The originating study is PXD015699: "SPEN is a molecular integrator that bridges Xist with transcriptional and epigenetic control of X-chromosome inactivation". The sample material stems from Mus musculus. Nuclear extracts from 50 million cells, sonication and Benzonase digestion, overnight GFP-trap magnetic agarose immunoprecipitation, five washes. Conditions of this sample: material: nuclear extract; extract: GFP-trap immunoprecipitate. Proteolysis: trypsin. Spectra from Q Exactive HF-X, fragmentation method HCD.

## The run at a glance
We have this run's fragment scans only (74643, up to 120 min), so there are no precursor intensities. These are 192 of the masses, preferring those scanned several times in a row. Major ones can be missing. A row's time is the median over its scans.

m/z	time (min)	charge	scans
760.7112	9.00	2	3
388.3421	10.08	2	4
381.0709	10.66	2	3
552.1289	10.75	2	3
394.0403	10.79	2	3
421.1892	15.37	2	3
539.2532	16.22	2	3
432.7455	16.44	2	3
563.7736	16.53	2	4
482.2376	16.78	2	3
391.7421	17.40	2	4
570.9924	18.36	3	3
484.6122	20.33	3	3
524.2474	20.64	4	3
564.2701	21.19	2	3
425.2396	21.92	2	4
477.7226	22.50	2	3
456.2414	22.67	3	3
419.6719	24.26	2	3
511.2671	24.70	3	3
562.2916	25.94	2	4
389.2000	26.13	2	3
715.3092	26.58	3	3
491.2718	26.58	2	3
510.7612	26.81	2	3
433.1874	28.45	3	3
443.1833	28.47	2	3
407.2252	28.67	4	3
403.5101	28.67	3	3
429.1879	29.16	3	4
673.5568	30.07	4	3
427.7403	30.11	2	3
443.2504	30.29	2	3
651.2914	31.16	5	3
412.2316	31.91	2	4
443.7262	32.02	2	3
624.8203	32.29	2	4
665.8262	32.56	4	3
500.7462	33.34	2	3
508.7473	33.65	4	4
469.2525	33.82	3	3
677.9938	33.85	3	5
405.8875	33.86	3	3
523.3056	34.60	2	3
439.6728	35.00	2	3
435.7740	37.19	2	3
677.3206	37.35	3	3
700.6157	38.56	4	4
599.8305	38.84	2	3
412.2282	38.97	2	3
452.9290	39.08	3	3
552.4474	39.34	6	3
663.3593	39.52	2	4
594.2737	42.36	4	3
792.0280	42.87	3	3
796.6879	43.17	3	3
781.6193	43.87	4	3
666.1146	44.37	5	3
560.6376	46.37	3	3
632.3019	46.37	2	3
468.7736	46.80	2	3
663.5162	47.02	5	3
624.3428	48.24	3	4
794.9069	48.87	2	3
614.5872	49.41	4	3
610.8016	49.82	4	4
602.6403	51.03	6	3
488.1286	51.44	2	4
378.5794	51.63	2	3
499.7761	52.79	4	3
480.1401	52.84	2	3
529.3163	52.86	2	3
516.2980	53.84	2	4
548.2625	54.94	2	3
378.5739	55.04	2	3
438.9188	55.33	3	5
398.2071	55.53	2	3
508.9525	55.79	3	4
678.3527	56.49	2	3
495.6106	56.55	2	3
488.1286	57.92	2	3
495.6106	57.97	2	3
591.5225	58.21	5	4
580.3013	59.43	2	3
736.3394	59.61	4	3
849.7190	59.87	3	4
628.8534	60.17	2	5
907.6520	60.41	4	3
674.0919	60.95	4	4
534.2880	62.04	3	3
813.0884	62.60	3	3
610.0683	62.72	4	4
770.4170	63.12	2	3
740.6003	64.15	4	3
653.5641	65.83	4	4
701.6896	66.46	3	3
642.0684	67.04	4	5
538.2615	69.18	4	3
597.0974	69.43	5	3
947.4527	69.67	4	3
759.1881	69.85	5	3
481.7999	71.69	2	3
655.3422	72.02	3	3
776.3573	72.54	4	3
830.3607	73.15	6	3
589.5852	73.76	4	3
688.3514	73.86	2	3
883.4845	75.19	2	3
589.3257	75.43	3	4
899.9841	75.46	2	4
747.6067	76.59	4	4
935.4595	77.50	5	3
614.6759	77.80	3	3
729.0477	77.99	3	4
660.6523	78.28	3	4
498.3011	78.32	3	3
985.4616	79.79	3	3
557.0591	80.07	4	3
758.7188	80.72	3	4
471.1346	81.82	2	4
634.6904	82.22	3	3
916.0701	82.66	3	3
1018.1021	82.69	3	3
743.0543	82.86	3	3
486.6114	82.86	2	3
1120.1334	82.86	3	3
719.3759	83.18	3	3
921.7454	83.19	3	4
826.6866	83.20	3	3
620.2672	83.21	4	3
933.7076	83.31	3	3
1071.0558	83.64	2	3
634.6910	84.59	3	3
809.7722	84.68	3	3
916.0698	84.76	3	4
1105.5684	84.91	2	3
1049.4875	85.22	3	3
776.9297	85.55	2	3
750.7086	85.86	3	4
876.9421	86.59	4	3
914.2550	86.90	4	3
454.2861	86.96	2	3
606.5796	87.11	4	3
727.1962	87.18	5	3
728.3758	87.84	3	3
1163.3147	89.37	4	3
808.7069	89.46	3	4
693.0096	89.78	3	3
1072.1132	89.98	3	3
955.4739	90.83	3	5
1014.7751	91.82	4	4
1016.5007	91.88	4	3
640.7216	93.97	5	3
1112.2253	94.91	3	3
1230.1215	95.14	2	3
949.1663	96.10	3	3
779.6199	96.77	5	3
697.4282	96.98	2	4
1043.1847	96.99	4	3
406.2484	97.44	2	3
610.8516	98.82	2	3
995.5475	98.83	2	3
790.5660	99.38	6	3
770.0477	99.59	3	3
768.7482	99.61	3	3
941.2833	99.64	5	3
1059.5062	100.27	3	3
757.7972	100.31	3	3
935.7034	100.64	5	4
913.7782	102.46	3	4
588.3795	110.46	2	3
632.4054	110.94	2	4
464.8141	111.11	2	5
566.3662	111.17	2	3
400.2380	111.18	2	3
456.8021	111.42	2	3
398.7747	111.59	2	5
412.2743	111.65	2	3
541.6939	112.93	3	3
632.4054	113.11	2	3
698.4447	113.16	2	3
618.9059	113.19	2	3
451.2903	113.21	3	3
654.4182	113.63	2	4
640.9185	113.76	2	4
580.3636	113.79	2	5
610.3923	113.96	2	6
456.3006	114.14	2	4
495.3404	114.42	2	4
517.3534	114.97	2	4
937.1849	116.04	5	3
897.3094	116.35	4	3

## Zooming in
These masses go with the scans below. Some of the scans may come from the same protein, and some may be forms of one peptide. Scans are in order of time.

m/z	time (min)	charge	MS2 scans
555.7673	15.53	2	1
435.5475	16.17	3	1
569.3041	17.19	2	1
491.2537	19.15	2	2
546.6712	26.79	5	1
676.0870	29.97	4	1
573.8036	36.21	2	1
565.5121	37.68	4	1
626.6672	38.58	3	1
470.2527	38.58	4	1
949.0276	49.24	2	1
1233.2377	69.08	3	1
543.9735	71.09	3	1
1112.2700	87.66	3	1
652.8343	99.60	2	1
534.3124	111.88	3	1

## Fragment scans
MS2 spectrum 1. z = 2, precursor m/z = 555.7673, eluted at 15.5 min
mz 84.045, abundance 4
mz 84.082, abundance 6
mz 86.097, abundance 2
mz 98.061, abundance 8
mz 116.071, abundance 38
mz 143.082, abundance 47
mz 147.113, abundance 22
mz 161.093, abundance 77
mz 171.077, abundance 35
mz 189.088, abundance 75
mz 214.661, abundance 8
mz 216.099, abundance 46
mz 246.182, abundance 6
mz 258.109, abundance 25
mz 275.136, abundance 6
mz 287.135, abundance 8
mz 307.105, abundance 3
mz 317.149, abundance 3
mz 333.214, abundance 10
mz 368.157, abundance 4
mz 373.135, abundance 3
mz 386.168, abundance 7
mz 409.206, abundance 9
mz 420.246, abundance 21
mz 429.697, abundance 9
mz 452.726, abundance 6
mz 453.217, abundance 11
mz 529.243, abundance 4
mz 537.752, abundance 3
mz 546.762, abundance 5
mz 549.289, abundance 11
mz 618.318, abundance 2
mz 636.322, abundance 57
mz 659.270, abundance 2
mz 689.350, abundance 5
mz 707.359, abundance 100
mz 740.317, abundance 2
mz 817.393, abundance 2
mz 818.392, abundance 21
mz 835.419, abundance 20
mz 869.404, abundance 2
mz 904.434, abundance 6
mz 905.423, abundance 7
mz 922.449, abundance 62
Peak annotations: y1 at 147.113 | y2 at 246.182 | y3 at 333.214 | y4 at 420.246 | y5 at 549.289 | y6 at 636.322 | y7 at 707.359 | y8 at 835.419 | y9 at 922.449 | b2 at 189.088 | y7-H2O at 689.350 | y8-NH3 at 818.392 | y8-H2O^2+ at 409.206 | y9-H2O at 904.434 | y9-NH3 at 905.423 | y9-H2O^2+ at 452.726 | y9-NH3^2+ at 453.217 | b2-H2O at 171.077 | b3-H2O at 258.109 | b4-H2O at 386.168 | a2 at 161.093 | p-H2O^2+ at 546.762 | SQ internal at 216.099 | SQA internal at 287.135 | TSQ internal at 317.149 | imm E-H2O at 84.045 | imm K-NH3 at 84.082
Candidate: STSQASESSVK, probability 0.99

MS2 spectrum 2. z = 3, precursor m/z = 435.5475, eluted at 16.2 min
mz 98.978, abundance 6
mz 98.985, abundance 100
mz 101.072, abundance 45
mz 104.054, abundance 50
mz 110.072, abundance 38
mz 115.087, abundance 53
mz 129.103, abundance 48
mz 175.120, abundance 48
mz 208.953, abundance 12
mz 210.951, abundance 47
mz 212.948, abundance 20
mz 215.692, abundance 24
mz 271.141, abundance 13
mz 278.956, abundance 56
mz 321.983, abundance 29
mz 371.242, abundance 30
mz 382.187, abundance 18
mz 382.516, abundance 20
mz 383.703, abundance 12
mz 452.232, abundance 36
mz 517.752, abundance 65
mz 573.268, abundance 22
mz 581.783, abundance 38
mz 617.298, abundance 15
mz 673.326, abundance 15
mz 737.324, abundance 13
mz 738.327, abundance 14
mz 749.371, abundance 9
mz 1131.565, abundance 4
Peak annotations: y1 at 175.120 | y6^2+ at 383.703 | y7^2+ at 452.232 | y8^2+ at 517.752 | y9^2+ at 581.783 | y10^2+ at 617.298 | b3 at 271.141 | y6-NH3 at 749.371 | y9-NH3^2+ at 573.268 | a2 at 115.087 | imm Q at 101.072 | imm M at 104.054 | imm H at 110.072
Candidate: AAQMHSGYQRR, probability 0.99

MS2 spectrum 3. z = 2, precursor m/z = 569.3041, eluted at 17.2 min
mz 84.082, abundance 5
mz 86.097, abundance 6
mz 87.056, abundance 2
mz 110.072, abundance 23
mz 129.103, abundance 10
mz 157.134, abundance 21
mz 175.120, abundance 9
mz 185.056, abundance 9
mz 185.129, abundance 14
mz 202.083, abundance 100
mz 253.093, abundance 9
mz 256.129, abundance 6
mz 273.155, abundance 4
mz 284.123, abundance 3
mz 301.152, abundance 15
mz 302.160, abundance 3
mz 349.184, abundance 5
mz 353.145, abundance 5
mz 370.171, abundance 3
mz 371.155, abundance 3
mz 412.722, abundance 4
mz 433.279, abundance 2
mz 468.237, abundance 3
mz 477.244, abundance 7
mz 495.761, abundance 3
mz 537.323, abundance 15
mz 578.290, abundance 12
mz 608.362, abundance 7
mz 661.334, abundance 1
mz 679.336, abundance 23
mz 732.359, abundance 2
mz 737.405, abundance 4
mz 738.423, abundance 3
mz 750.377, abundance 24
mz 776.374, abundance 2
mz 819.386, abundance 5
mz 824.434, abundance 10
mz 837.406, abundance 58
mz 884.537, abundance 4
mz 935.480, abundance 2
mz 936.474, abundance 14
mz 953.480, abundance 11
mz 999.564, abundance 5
Peak annotations: y1 at 175.120 | y4 at 537.323 | y5 at 608.362 | y6 at 737.405 | y7 at 824.434 | y7^2+ at 412.722 | y8 at 953.480 | y8^2+ at 477.244 | b2 at 185.129 | y8-H2O at 935.480 | y8-H2O^2+ at 468.237 | a2 at 157.134 | imm K-NH3 at 84.082 | imm L/I at 86.097 | imm H at 110.072
Candidate: ALESEAPHKR, probability 0.99
Probably co-isolated: SNVSATTQSSR (2+), giving b2 at 202.083 | b3 at 301.152 | y3 at 349.184 | y5 at 578.290 | y6 at 679.336 | y7 at 750.377 | y8 at 837.406 | y9 at 936.474

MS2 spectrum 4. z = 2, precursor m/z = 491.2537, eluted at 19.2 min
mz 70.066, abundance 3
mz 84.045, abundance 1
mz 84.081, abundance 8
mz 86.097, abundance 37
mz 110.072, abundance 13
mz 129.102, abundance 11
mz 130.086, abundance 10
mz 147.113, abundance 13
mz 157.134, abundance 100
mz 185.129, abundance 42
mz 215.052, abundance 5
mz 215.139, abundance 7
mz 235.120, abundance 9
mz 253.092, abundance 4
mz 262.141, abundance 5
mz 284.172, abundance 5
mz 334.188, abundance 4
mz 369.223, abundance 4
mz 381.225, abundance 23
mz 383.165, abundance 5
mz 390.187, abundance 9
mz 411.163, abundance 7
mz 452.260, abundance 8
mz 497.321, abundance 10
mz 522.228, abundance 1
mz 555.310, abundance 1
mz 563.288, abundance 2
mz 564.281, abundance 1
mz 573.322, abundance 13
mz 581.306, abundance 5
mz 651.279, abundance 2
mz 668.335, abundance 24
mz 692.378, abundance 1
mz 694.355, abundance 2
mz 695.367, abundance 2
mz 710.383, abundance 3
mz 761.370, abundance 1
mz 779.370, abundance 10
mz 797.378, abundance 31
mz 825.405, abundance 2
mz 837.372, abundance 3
Against scan 3, this peptide measures about 156.10 Da lighter. The peaks in common include scan 3's b2. Shifted by that mass: that scan's y4 to 381.225 (y3 here), y5 to 452.260 (y4 here), y6 to 581.306 (y5 here), y7 to 668.335 (y6 here), y8 to 797.378 (y7 here).
Peak annotations: y1 at 147.113 | y2 at 284.172 | y3 at 381.225 | y4 at 452.260 | y5 at 581.306 | y6 at 668.335 | y7 at 797.378 | b2 at 185.129 | y1-H2O at 129.102 | y1-NH3 at 130.086 | y5-H2O at 563.288 | y5-NH3 at 564.281 | y7-H2O at 779.370 | y7-H2O^2+ at 390.187 | a2 at 157.134 | PH internal at 235.120 | imm P at 70.066 | imm E-H2O at 84.045 | imm K-NH3 at 84.081 | imm L/I at 86.097 | imm H at 110.072
Candidate: ALESEAPHK, probability 0.99

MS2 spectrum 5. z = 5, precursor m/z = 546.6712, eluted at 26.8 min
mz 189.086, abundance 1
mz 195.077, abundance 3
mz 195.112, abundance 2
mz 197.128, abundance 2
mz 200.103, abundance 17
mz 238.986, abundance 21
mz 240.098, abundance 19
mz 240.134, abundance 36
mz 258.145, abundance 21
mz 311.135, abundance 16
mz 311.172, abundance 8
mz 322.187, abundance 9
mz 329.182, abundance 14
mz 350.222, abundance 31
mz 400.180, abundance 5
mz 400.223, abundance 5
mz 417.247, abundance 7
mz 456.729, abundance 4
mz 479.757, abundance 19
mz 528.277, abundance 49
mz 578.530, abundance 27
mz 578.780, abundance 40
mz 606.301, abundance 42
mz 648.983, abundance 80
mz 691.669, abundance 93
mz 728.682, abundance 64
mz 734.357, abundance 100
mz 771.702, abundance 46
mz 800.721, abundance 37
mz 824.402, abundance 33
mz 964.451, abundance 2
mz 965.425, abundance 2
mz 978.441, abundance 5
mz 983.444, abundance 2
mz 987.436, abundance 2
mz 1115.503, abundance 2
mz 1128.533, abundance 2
Peak annotations: y8^2+ at 479.757 | y16^3+ at 648.983 | y17^3+ at 691.669 | y18^3+ at 734.357 | y20^3+ at 800.721 | y21^3+ at 824.402 | b3 at 258.145 | b4 at 329.182 | b5 at 400.223 | b6 at 528.277 | y16-NH3^2+ at 964.451 | b3-H2O at 240.134 | b4-H2O at 311.172 | AQ internal at 200.103
Candidate: ASVAAQQQEETQRVEDREEGSRPK with an M+1 precursor, probability 0.90

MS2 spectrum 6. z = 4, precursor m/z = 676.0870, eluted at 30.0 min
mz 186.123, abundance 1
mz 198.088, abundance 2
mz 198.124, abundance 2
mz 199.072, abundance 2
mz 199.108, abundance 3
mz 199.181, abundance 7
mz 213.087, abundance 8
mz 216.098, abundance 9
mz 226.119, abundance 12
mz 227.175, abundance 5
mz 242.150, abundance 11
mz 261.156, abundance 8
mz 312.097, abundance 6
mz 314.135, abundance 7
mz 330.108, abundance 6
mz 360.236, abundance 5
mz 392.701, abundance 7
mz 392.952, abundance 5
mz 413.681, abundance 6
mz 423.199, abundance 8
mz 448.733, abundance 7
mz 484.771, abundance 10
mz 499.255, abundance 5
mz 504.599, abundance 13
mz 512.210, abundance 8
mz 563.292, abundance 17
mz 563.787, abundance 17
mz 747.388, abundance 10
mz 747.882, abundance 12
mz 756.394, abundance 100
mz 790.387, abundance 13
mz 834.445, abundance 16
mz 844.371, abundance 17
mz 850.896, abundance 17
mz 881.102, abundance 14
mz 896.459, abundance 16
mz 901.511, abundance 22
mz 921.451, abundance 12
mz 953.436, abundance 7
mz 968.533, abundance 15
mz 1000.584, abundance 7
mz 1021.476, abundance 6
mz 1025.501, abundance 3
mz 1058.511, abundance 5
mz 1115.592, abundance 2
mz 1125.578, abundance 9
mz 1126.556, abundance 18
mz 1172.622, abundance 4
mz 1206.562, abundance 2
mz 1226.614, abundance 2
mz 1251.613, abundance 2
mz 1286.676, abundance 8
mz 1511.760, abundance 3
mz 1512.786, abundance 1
Peak annotations: y3 at 261.156 | y9 at 901.511 | y10 at 1000.584 | y11 at 1115.592 | y12 at 1172.622 | y13 at 1286.676 | y15 at 1511.760 | y15^2+ at 756.394 | y15^3+ at 504.599 | b2 at 242.150 | y2-H2O at 186.123 | y15-H2O^2+ at 747.388 | y15-NH3^2+ at 747.882 | b8-H2O at 844.371 | SQ-H2O internal at 198.088 | QP-CO internal at 198.124 | SQ internal at 216.098 | QP internal at 226.119 | PQNGD internal at 512.210
Candidate: LQETSDTSLSQPQNGDVPKETGKGGK, probability 0.90

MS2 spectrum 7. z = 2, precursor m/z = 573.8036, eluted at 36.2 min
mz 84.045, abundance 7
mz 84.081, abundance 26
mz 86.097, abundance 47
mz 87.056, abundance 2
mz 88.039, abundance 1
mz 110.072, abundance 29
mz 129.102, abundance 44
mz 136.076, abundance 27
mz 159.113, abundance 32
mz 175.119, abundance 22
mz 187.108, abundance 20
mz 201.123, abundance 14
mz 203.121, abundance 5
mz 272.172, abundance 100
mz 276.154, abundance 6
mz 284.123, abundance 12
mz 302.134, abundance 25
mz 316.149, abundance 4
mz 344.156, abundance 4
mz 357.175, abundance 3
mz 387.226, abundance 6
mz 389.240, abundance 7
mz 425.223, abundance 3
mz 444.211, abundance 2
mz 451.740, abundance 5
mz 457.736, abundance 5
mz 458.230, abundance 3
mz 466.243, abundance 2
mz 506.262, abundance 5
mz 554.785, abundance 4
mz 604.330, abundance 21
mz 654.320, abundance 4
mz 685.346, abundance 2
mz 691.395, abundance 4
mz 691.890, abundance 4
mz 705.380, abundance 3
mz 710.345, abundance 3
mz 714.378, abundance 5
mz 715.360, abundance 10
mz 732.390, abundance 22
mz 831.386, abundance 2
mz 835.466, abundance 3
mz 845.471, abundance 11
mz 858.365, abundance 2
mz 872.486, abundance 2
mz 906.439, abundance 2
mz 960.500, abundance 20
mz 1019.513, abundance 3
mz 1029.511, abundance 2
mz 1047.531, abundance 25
Peak annotations: y2 at 276.154 | y3 at 389.240 | y5 at 604.330 | y6 at 732.390 | y7 at 845.471 | y8 at 960.500 | y9 at 1047.531 | b2 at 187.108 | b3 at 302.134 | y1-H2O at 129.102 | y6-H2O at 714.378 | y6-NH3 at 715.360 | b3-H2O at 284.123 | a2 at 159.113 | SDI internal at 316.149 | QSQ internal at 344.156 | DIQ internal at 357.175 | SDIQ internal at 444.211 | imm E-H2O at 84.045 | imm K-NH3 at 84.081 | imm L/I at 86.097 | imm D at 88.039
Candidate: VSDIQSQLEK, probability 0.99

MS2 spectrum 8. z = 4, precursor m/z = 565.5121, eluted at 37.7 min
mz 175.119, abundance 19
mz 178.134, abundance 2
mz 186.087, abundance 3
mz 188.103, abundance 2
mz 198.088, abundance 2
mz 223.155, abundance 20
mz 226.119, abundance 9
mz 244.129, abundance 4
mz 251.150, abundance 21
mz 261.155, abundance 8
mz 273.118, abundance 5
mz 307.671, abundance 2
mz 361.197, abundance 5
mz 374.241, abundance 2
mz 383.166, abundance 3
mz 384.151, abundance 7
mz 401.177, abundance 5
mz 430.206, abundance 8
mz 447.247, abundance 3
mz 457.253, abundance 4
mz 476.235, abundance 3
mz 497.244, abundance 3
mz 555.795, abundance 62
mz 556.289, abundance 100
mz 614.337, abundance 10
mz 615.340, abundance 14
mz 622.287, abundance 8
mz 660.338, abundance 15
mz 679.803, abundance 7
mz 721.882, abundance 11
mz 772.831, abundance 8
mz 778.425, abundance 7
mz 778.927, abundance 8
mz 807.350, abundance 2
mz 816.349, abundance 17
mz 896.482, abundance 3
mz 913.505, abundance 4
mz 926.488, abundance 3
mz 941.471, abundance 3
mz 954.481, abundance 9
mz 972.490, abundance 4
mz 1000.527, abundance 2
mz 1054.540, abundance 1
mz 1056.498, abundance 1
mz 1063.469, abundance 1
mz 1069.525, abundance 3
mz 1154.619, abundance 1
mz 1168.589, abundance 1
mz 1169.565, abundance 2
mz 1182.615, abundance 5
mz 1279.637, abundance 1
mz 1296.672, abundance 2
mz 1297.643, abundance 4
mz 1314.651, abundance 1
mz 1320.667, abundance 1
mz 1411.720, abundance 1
Peak annotations: y1 at 175.119 | y7^2+ at 476.235 | y9^2+ at 622.287 | y10^2+ at 679.803 | y12^2+ at 772.831 | y13^2+ at 816.349 | b4 at 430.206 | y8-NH3 at 1063.469 | y13-H2O^2+ at 807.350
Candidate: RSEGVVSGEDYEEVDRYNR, probability 0.90

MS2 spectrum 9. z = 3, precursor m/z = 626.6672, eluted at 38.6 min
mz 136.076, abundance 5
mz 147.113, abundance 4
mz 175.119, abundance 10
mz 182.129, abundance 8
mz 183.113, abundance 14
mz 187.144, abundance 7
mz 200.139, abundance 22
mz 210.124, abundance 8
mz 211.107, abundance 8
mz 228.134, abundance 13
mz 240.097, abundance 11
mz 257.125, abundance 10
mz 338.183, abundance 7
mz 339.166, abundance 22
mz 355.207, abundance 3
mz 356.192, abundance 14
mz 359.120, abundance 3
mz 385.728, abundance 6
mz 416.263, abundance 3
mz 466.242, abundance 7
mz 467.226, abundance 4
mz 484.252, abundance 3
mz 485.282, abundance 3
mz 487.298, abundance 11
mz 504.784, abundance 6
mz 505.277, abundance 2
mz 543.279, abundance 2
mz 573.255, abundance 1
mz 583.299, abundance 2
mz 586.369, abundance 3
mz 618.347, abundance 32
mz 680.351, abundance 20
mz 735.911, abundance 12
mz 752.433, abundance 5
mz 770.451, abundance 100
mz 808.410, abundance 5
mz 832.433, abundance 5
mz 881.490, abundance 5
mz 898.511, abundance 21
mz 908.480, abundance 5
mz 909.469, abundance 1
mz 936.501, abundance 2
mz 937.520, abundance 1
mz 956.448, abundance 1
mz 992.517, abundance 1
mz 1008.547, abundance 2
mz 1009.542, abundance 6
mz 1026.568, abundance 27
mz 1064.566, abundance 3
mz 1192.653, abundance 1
Peak annotations: y1 at 175.119 | y4 at 583.299 | y5 at 680.351 | y6 at 808.410 | y7 at 936.501 | y8 at 1064.566 | y9 at 1192.653 | y13^2+ at 832.433 | b5 at 573.255 | a2 at 187.144
Candidate: LTNEDIKQKQPFFNR, probability 0.90
Probably co-isolated: QVQQPSVAQLR (2+), giving b2 at 228.134 | b3 at 356.192 | y3 at 416.263 | b4 at 484.252 | y4 at 487.298 | y5 at 586.369 | y7 at 770.451 | y8 at 898.511 | y9 at 1026.568

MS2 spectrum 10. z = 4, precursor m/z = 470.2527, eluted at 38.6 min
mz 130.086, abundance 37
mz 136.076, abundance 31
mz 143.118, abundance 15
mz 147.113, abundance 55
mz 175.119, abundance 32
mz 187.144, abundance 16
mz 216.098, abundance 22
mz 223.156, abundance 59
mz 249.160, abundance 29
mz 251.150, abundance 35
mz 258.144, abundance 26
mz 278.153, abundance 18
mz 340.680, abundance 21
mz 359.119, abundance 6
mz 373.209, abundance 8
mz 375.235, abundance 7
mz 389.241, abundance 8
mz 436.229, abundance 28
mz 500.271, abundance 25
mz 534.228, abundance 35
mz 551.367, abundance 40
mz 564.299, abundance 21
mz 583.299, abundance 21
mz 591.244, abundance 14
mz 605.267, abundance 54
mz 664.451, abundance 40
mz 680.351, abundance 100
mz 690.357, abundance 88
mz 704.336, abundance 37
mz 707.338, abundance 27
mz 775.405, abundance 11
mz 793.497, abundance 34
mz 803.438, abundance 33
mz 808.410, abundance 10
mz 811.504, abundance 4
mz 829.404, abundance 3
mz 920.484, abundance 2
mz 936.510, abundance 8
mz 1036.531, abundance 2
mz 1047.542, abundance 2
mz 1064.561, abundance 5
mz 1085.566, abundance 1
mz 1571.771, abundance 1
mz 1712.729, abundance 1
Same neutral mass as scan 9, in a different charge state and at about the same time. Recurring here: that scan's y1, y4, y5, y6, y7 and y8.
Peak annotations: y1 at 175.119 | y3 at 436.229 | y4 at 583.299 | y5 at 680.351 | y5^2+ at 340.680 | y6 at 808.410 | y7 at 936.510 | y8 at 1064.561 | y12^2+ at 775.405 | y8-NH3 at 1047.542 | a2 at 187.144 | NED internal at 359.119
Candidate: LTNEDIKQKQPFFNR, probability 0.99
Probably co-isolated: RFDDAVVQSDMK (3+), giving y1 at 147.113 | y2 at 278.153 | b4 at 534.228 | b5 at 605.267 | b6 at 704.336 | y6 at 707.338

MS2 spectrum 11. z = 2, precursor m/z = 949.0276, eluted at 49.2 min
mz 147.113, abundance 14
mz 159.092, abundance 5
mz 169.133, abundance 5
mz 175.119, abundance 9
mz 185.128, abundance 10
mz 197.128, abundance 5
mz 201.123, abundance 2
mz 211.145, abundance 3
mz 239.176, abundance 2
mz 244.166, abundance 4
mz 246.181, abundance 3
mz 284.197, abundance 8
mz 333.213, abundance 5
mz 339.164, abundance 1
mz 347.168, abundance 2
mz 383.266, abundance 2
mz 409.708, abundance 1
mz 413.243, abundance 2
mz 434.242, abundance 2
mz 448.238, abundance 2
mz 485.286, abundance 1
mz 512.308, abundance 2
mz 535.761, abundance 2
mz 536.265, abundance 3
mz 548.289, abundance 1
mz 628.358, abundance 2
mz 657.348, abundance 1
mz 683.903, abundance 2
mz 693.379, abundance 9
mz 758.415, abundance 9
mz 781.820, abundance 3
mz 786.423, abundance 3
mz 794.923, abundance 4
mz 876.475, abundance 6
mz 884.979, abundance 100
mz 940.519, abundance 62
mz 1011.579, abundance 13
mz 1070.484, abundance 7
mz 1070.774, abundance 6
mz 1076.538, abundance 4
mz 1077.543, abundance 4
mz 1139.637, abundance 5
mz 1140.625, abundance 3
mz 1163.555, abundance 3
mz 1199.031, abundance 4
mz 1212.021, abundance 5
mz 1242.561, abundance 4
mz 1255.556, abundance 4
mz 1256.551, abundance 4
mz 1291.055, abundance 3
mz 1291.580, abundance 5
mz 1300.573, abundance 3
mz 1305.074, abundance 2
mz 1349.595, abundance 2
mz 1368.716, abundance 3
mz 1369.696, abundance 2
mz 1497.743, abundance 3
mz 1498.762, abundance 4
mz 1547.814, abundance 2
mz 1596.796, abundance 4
Peak annotations: y1 at 147.113 | y3 at 434.242 | y4 at 548.289 | y6 at 758.415 | y8 at 1011.579 | y11^2+ at 693.379 | b2 at 185.128 | b3 at 284.197 | b4 at 383.266 | b5 at 512.308 | b10 at 1139.637 | y11-NH3 at 1368.716 | y12-NH3 at 1497.743 | p-NH3^2+ at 940.519 | imm W at 159.092
Candidate: ALVVEMSRPRPLNTWK, probability 0.99

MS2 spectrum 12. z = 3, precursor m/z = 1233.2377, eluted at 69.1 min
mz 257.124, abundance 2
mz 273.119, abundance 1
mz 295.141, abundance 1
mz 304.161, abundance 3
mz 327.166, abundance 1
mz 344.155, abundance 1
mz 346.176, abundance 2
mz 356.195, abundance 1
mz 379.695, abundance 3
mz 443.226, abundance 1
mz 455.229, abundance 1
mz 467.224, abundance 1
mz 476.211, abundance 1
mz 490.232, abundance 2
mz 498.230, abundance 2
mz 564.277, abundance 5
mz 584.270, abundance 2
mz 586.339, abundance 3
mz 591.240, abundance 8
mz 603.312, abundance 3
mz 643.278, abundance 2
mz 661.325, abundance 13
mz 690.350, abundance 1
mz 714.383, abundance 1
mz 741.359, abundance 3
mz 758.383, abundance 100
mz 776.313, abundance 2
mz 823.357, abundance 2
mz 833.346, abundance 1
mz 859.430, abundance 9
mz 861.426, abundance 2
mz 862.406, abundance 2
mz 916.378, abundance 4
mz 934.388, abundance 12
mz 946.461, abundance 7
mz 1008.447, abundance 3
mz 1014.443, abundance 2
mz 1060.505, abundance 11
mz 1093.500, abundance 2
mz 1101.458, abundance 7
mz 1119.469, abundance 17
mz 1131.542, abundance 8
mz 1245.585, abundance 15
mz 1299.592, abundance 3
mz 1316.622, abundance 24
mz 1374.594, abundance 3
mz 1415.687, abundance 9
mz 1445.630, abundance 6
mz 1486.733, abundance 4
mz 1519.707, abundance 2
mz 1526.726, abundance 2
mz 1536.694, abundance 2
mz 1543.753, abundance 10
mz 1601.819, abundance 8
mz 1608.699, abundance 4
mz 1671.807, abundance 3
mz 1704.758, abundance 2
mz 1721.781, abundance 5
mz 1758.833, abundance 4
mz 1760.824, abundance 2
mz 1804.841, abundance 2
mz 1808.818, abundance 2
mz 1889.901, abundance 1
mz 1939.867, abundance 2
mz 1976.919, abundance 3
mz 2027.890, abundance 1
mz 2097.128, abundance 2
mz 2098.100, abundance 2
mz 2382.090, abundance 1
Peak annotations: y2 at 304.161 | y3 at 467.224 | y4 at 564.277 | y5 at 661.325 | y6 at 758.383 | y6^2+ at 379.695 | y7 at 859.430 | y8 at 946.461 | y9 at 1060.505 | y10 at 1131.542 | y11 at 1245.585 | y12 at 1316.622 | y13 at 1415.687 | y14 at 1486.733 | y15 at 1543.753 | y16 at 1671.807 | y17 at 1758.833 | y18 at 1889.901 | y19 at 1976.919 | b6 at 498.230 | b8 at 776.313 | b9 at 833.346 | b10 at 934.388 | b12 at 1119.469 | b15 at 1374.594 | b16 at 1445.630 | b17 at 1608.699 | b18 at 1721.781 | b19 at 1808.818 | b20 at 1939.867 | b25 at 2382.090 | y6-NH3 at 741.359 | y12-NH3 at 1299.592 | y15-NH3 at 1526.726 | b7-H2O at 643.278 | b10-H2O at 916.378 | b12-H2O at 1101.458 | b18-NH3 at 1704.758 | QGA internal at 257.124 | SQG internal at 273.119 | PSAA internal at 327.166 | GTGQ internal at 344.155 | QGAV internal at 356.195 | PPPY internal at 455.229 | PGSAY internal at 476.211 | PSAAY internal at 490.232 | PPPYE internal at 584.270 | PGSAYD internal at 591.240 | PSAAYL internal at 603.312
Candidate: GQPGSAYDGTGQPSAAYLSMSQGAVANANSTPPPYER, probability 0.99

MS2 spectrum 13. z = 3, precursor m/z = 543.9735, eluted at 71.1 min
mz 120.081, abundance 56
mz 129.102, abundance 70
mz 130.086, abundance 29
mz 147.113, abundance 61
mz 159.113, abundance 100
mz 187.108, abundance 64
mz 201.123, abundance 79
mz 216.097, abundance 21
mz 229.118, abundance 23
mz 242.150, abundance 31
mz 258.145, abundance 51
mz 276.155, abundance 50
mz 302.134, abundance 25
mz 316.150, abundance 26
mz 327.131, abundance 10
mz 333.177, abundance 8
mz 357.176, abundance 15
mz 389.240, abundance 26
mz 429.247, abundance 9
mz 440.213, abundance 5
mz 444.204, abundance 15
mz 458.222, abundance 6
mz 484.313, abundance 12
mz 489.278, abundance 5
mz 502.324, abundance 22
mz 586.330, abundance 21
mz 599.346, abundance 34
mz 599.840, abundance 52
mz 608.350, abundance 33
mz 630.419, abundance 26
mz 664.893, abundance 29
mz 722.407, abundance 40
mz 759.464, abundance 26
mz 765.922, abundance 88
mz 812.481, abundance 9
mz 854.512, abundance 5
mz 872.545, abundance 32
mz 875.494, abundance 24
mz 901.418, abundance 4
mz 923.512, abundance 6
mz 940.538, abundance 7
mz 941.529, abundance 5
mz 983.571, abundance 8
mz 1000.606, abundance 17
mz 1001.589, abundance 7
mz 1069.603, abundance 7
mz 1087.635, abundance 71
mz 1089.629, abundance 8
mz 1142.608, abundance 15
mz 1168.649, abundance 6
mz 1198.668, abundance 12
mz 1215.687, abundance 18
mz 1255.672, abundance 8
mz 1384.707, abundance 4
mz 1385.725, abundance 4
Relative to scan 7, this peptide measures about 483.31 Da heavier. The peaks in common include scan 7's b2, b3, y2 and y3. Moved by the same mass: that scan's y5 to 1087.635 (y9 here), y6 to 1215.687 (y10 here).
Peak annotations: y1 at 147.113 | y2 at 276.155 | y3 at 389.240 | y4 at 502.324 | y5 at 630.419 | y6 at 759.464 | y7 at 872.545 | y8 at 1000.606 | y9 at 1087.635 | y10 at 1215.687 | y10^2+ at 608.350 | y11^2+ at 664.893 | y12^2+ at 722.407 | y13^2+ at 765.922 | b2 at 187.108 | b3 at 302.134 | y1-H2O at 129.102 | y1-NH3 at 130.086 | y2-H2O at 258.145 | y4-H2O at 484.313 | y8-NH3 at 983.571 | y10-NH3 at 1198.668 | y10-H2O^2+ at 599.346 | y10-NH3^2+ at 599.840 | a2 at 159.113 | DI-CO internal at 201.123 | QS internal at 216.097 | DI internal at 229.118 | IQ internal at 242.150 | SDI internal at 316.150 | DIQ internal at 357.176 | SQLE internal at 458.222
Candidate: VSDIQSQLEKLIEK, probability 0.99

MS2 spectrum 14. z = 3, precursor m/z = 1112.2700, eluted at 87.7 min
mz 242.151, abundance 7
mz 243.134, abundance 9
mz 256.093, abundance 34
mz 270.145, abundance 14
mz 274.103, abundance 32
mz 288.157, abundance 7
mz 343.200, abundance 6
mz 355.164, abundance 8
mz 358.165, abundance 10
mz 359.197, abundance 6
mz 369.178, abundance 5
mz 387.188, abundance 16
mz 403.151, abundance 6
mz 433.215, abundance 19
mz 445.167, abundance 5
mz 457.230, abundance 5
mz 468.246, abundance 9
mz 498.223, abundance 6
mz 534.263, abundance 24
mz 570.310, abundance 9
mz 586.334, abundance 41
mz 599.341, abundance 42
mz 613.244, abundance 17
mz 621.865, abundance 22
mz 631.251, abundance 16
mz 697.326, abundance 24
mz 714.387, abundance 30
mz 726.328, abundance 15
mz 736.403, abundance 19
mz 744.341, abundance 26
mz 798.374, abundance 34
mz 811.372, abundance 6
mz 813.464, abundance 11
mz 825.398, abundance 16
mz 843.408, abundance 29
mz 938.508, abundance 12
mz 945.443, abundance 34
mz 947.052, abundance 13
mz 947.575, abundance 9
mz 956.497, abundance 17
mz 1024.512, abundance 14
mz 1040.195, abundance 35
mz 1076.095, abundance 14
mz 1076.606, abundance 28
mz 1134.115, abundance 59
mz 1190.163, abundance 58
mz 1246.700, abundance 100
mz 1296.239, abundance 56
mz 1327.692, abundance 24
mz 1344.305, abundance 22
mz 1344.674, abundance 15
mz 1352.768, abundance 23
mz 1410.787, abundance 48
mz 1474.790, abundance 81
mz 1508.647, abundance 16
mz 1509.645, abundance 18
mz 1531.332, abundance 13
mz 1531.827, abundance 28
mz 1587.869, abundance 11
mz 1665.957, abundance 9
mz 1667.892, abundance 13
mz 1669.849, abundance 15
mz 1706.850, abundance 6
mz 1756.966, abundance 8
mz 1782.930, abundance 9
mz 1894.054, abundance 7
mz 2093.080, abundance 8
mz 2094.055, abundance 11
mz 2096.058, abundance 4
Peak annotations: y5 at 599.341 | y6 at 736.403 | y11^2+ at 621.865 | y15 at 1665.957 | y17^2+ at 947.052 | y19^2+ at 1076.095 | y21^2+ at 1190.163 | y22^2+ at 1246.700 | y23^2+ at 1296.239 | y24^2+ at 1352.768 | y26^2+ at 1474.790 | y27^2+ at 1531.332 | b3 at 274.103 | b4 at 387.188 | b6 at 631.251 | b7 at 744.341 | b8 at 843.408 | b9 at 956.497 | b15 at 1669.849 | b19 at 2093.080 | b3-H2O at 256.093 | b4-H2O at 369.178 | b5-H2O at 498.223 | b6-H2O at 613.244 | b7-H2O at 726.328 | b8-H2O at 825.398 | p^2+ at 1667.892 | EI internal at 243.134 | PQE internal at 355.164 | EDLV internal at 457.230 | PQEL internal at 468.246 | y27^2+ isotope at 1531.827
Candidate: GSEIEDLVLLDEEARPVNLPPALKHPQELL, probability 0.90

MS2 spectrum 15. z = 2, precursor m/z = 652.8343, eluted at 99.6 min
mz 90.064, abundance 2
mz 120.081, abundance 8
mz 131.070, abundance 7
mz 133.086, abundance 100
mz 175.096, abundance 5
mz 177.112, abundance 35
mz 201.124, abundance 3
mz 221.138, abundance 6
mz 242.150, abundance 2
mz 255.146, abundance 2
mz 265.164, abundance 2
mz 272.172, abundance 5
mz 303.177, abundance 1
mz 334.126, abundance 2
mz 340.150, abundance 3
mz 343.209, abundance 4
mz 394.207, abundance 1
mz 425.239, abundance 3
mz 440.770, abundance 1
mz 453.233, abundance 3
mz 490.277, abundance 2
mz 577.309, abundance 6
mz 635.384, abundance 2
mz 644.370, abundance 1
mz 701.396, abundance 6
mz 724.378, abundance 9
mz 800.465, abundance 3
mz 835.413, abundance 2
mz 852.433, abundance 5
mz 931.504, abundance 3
Peak annotations: y2 at 272.172 | y3 at 343.209 | y4 at 490.277 | y5 at 577.309 | y6 at 724.378 | y7 at 852.433 | b3 at 340.150 | b4 at 453.233 | y2-NH3 at 255.146 | y7-NH3 at 835.413 | a4 at 425.239 | imm F at 120.081
Candidate: [Gln->pyro-Glu]-QIDLQFSFAPR, probability 0.99
Probably co-isolated: MMAIAPNVTVMVGELVGAR (3+), giving y3 at 303.177 | b3 at 334.126 | y6 at 644.370 | y7 at 701.396 | y8 at 800.465 | y9 at 931.504

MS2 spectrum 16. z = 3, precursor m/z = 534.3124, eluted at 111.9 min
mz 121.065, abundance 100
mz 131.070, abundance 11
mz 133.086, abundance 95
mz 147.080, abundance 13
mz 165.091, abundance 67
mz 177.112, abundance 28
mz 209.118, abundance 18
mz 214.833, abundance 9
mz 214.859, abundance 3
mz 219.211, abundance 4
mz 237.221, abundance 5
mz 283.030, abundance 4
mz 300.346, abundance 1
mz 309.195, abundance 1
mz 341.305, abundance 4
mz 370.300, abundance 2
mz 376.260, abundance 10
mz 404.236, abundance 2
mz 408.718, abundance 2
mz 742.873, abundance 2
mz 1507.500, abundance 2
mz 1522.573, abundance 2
Peak annotations: none
Candidate: unknown

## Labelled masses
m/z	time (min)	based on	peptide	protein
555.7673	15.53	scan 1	STSQASESSVK	Cdkn2aip
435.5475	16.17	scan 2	AAQMHSGYQRR	Rbm14
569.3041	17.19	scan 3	ALESEAPHKR	Cdkn2aip
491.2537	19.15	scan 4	ALESEAPHK	Cdkn2aip
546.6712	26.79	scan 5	ASVAAQQQEETQRVEDREEGSRPK with an M+1 precursor	Znf598
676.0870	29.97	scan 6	LQETSDTSLSQPQNGDVPKETGKGGK	Ddx18
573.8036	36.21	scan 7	VSDIQSQLEK	Ddx18
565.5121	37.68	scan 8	RSEGVVSGEDYEEVDRYNR	Znf598
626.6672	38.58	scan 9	LTNEDIKQKQPFFNR	Cdkn2aip
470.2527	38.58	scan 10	LTNEDIKQKQPFFNR	Cdkn2aip
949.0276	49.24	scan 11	ALVVEMSRPRPLNTWK	Rbm14
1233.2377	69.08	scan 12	GQPGSAYDGTGQPSAAYLSMSQGAVANANSTPPPYER	Rbm14
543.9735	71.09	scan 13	VSDIQSQLEKLIEK	Ddx18
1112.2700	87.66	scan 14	GSEIEDLVLLDEEARPVNLPPALKHPQELL	Cdkn2aip
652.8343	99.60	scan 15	[Gln->pyro-Glu]-QIDLQFSFAPR	Znf598
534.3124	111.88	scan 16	no label	-

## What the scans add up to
- Scans 1, 3, 4, 9, 10 and 14: 5 peptides of CDKN2A-interacting protein (Cdkn2aip, Q8BI72). These scans cover residues 223-232, 395-405, 411-425 and 534-563 of its 563 residues.
- Scans 2, 11 and 12: 3 peptides of RNA-binding protein 14 (Rbm14, Q8C2Q3). These scans cover residues 65-80, 542-578 and 658-668 of its 669 residues.
- Scans 5, 8 and 15: 3 peptides of E3 ubiquitin-protein ligase ZNF598 (Znf598, Q80YR4). These scans cover residues 280-290, 294-312 and 349-372 of its 908 residues.
- Scans 6, 7 and 13: 3 peptides of ATP-dependent RNA helicase DDX18 (Ddx18, Q8K363). These scans cover residues 27-52 and 548-561 of its 660 residues.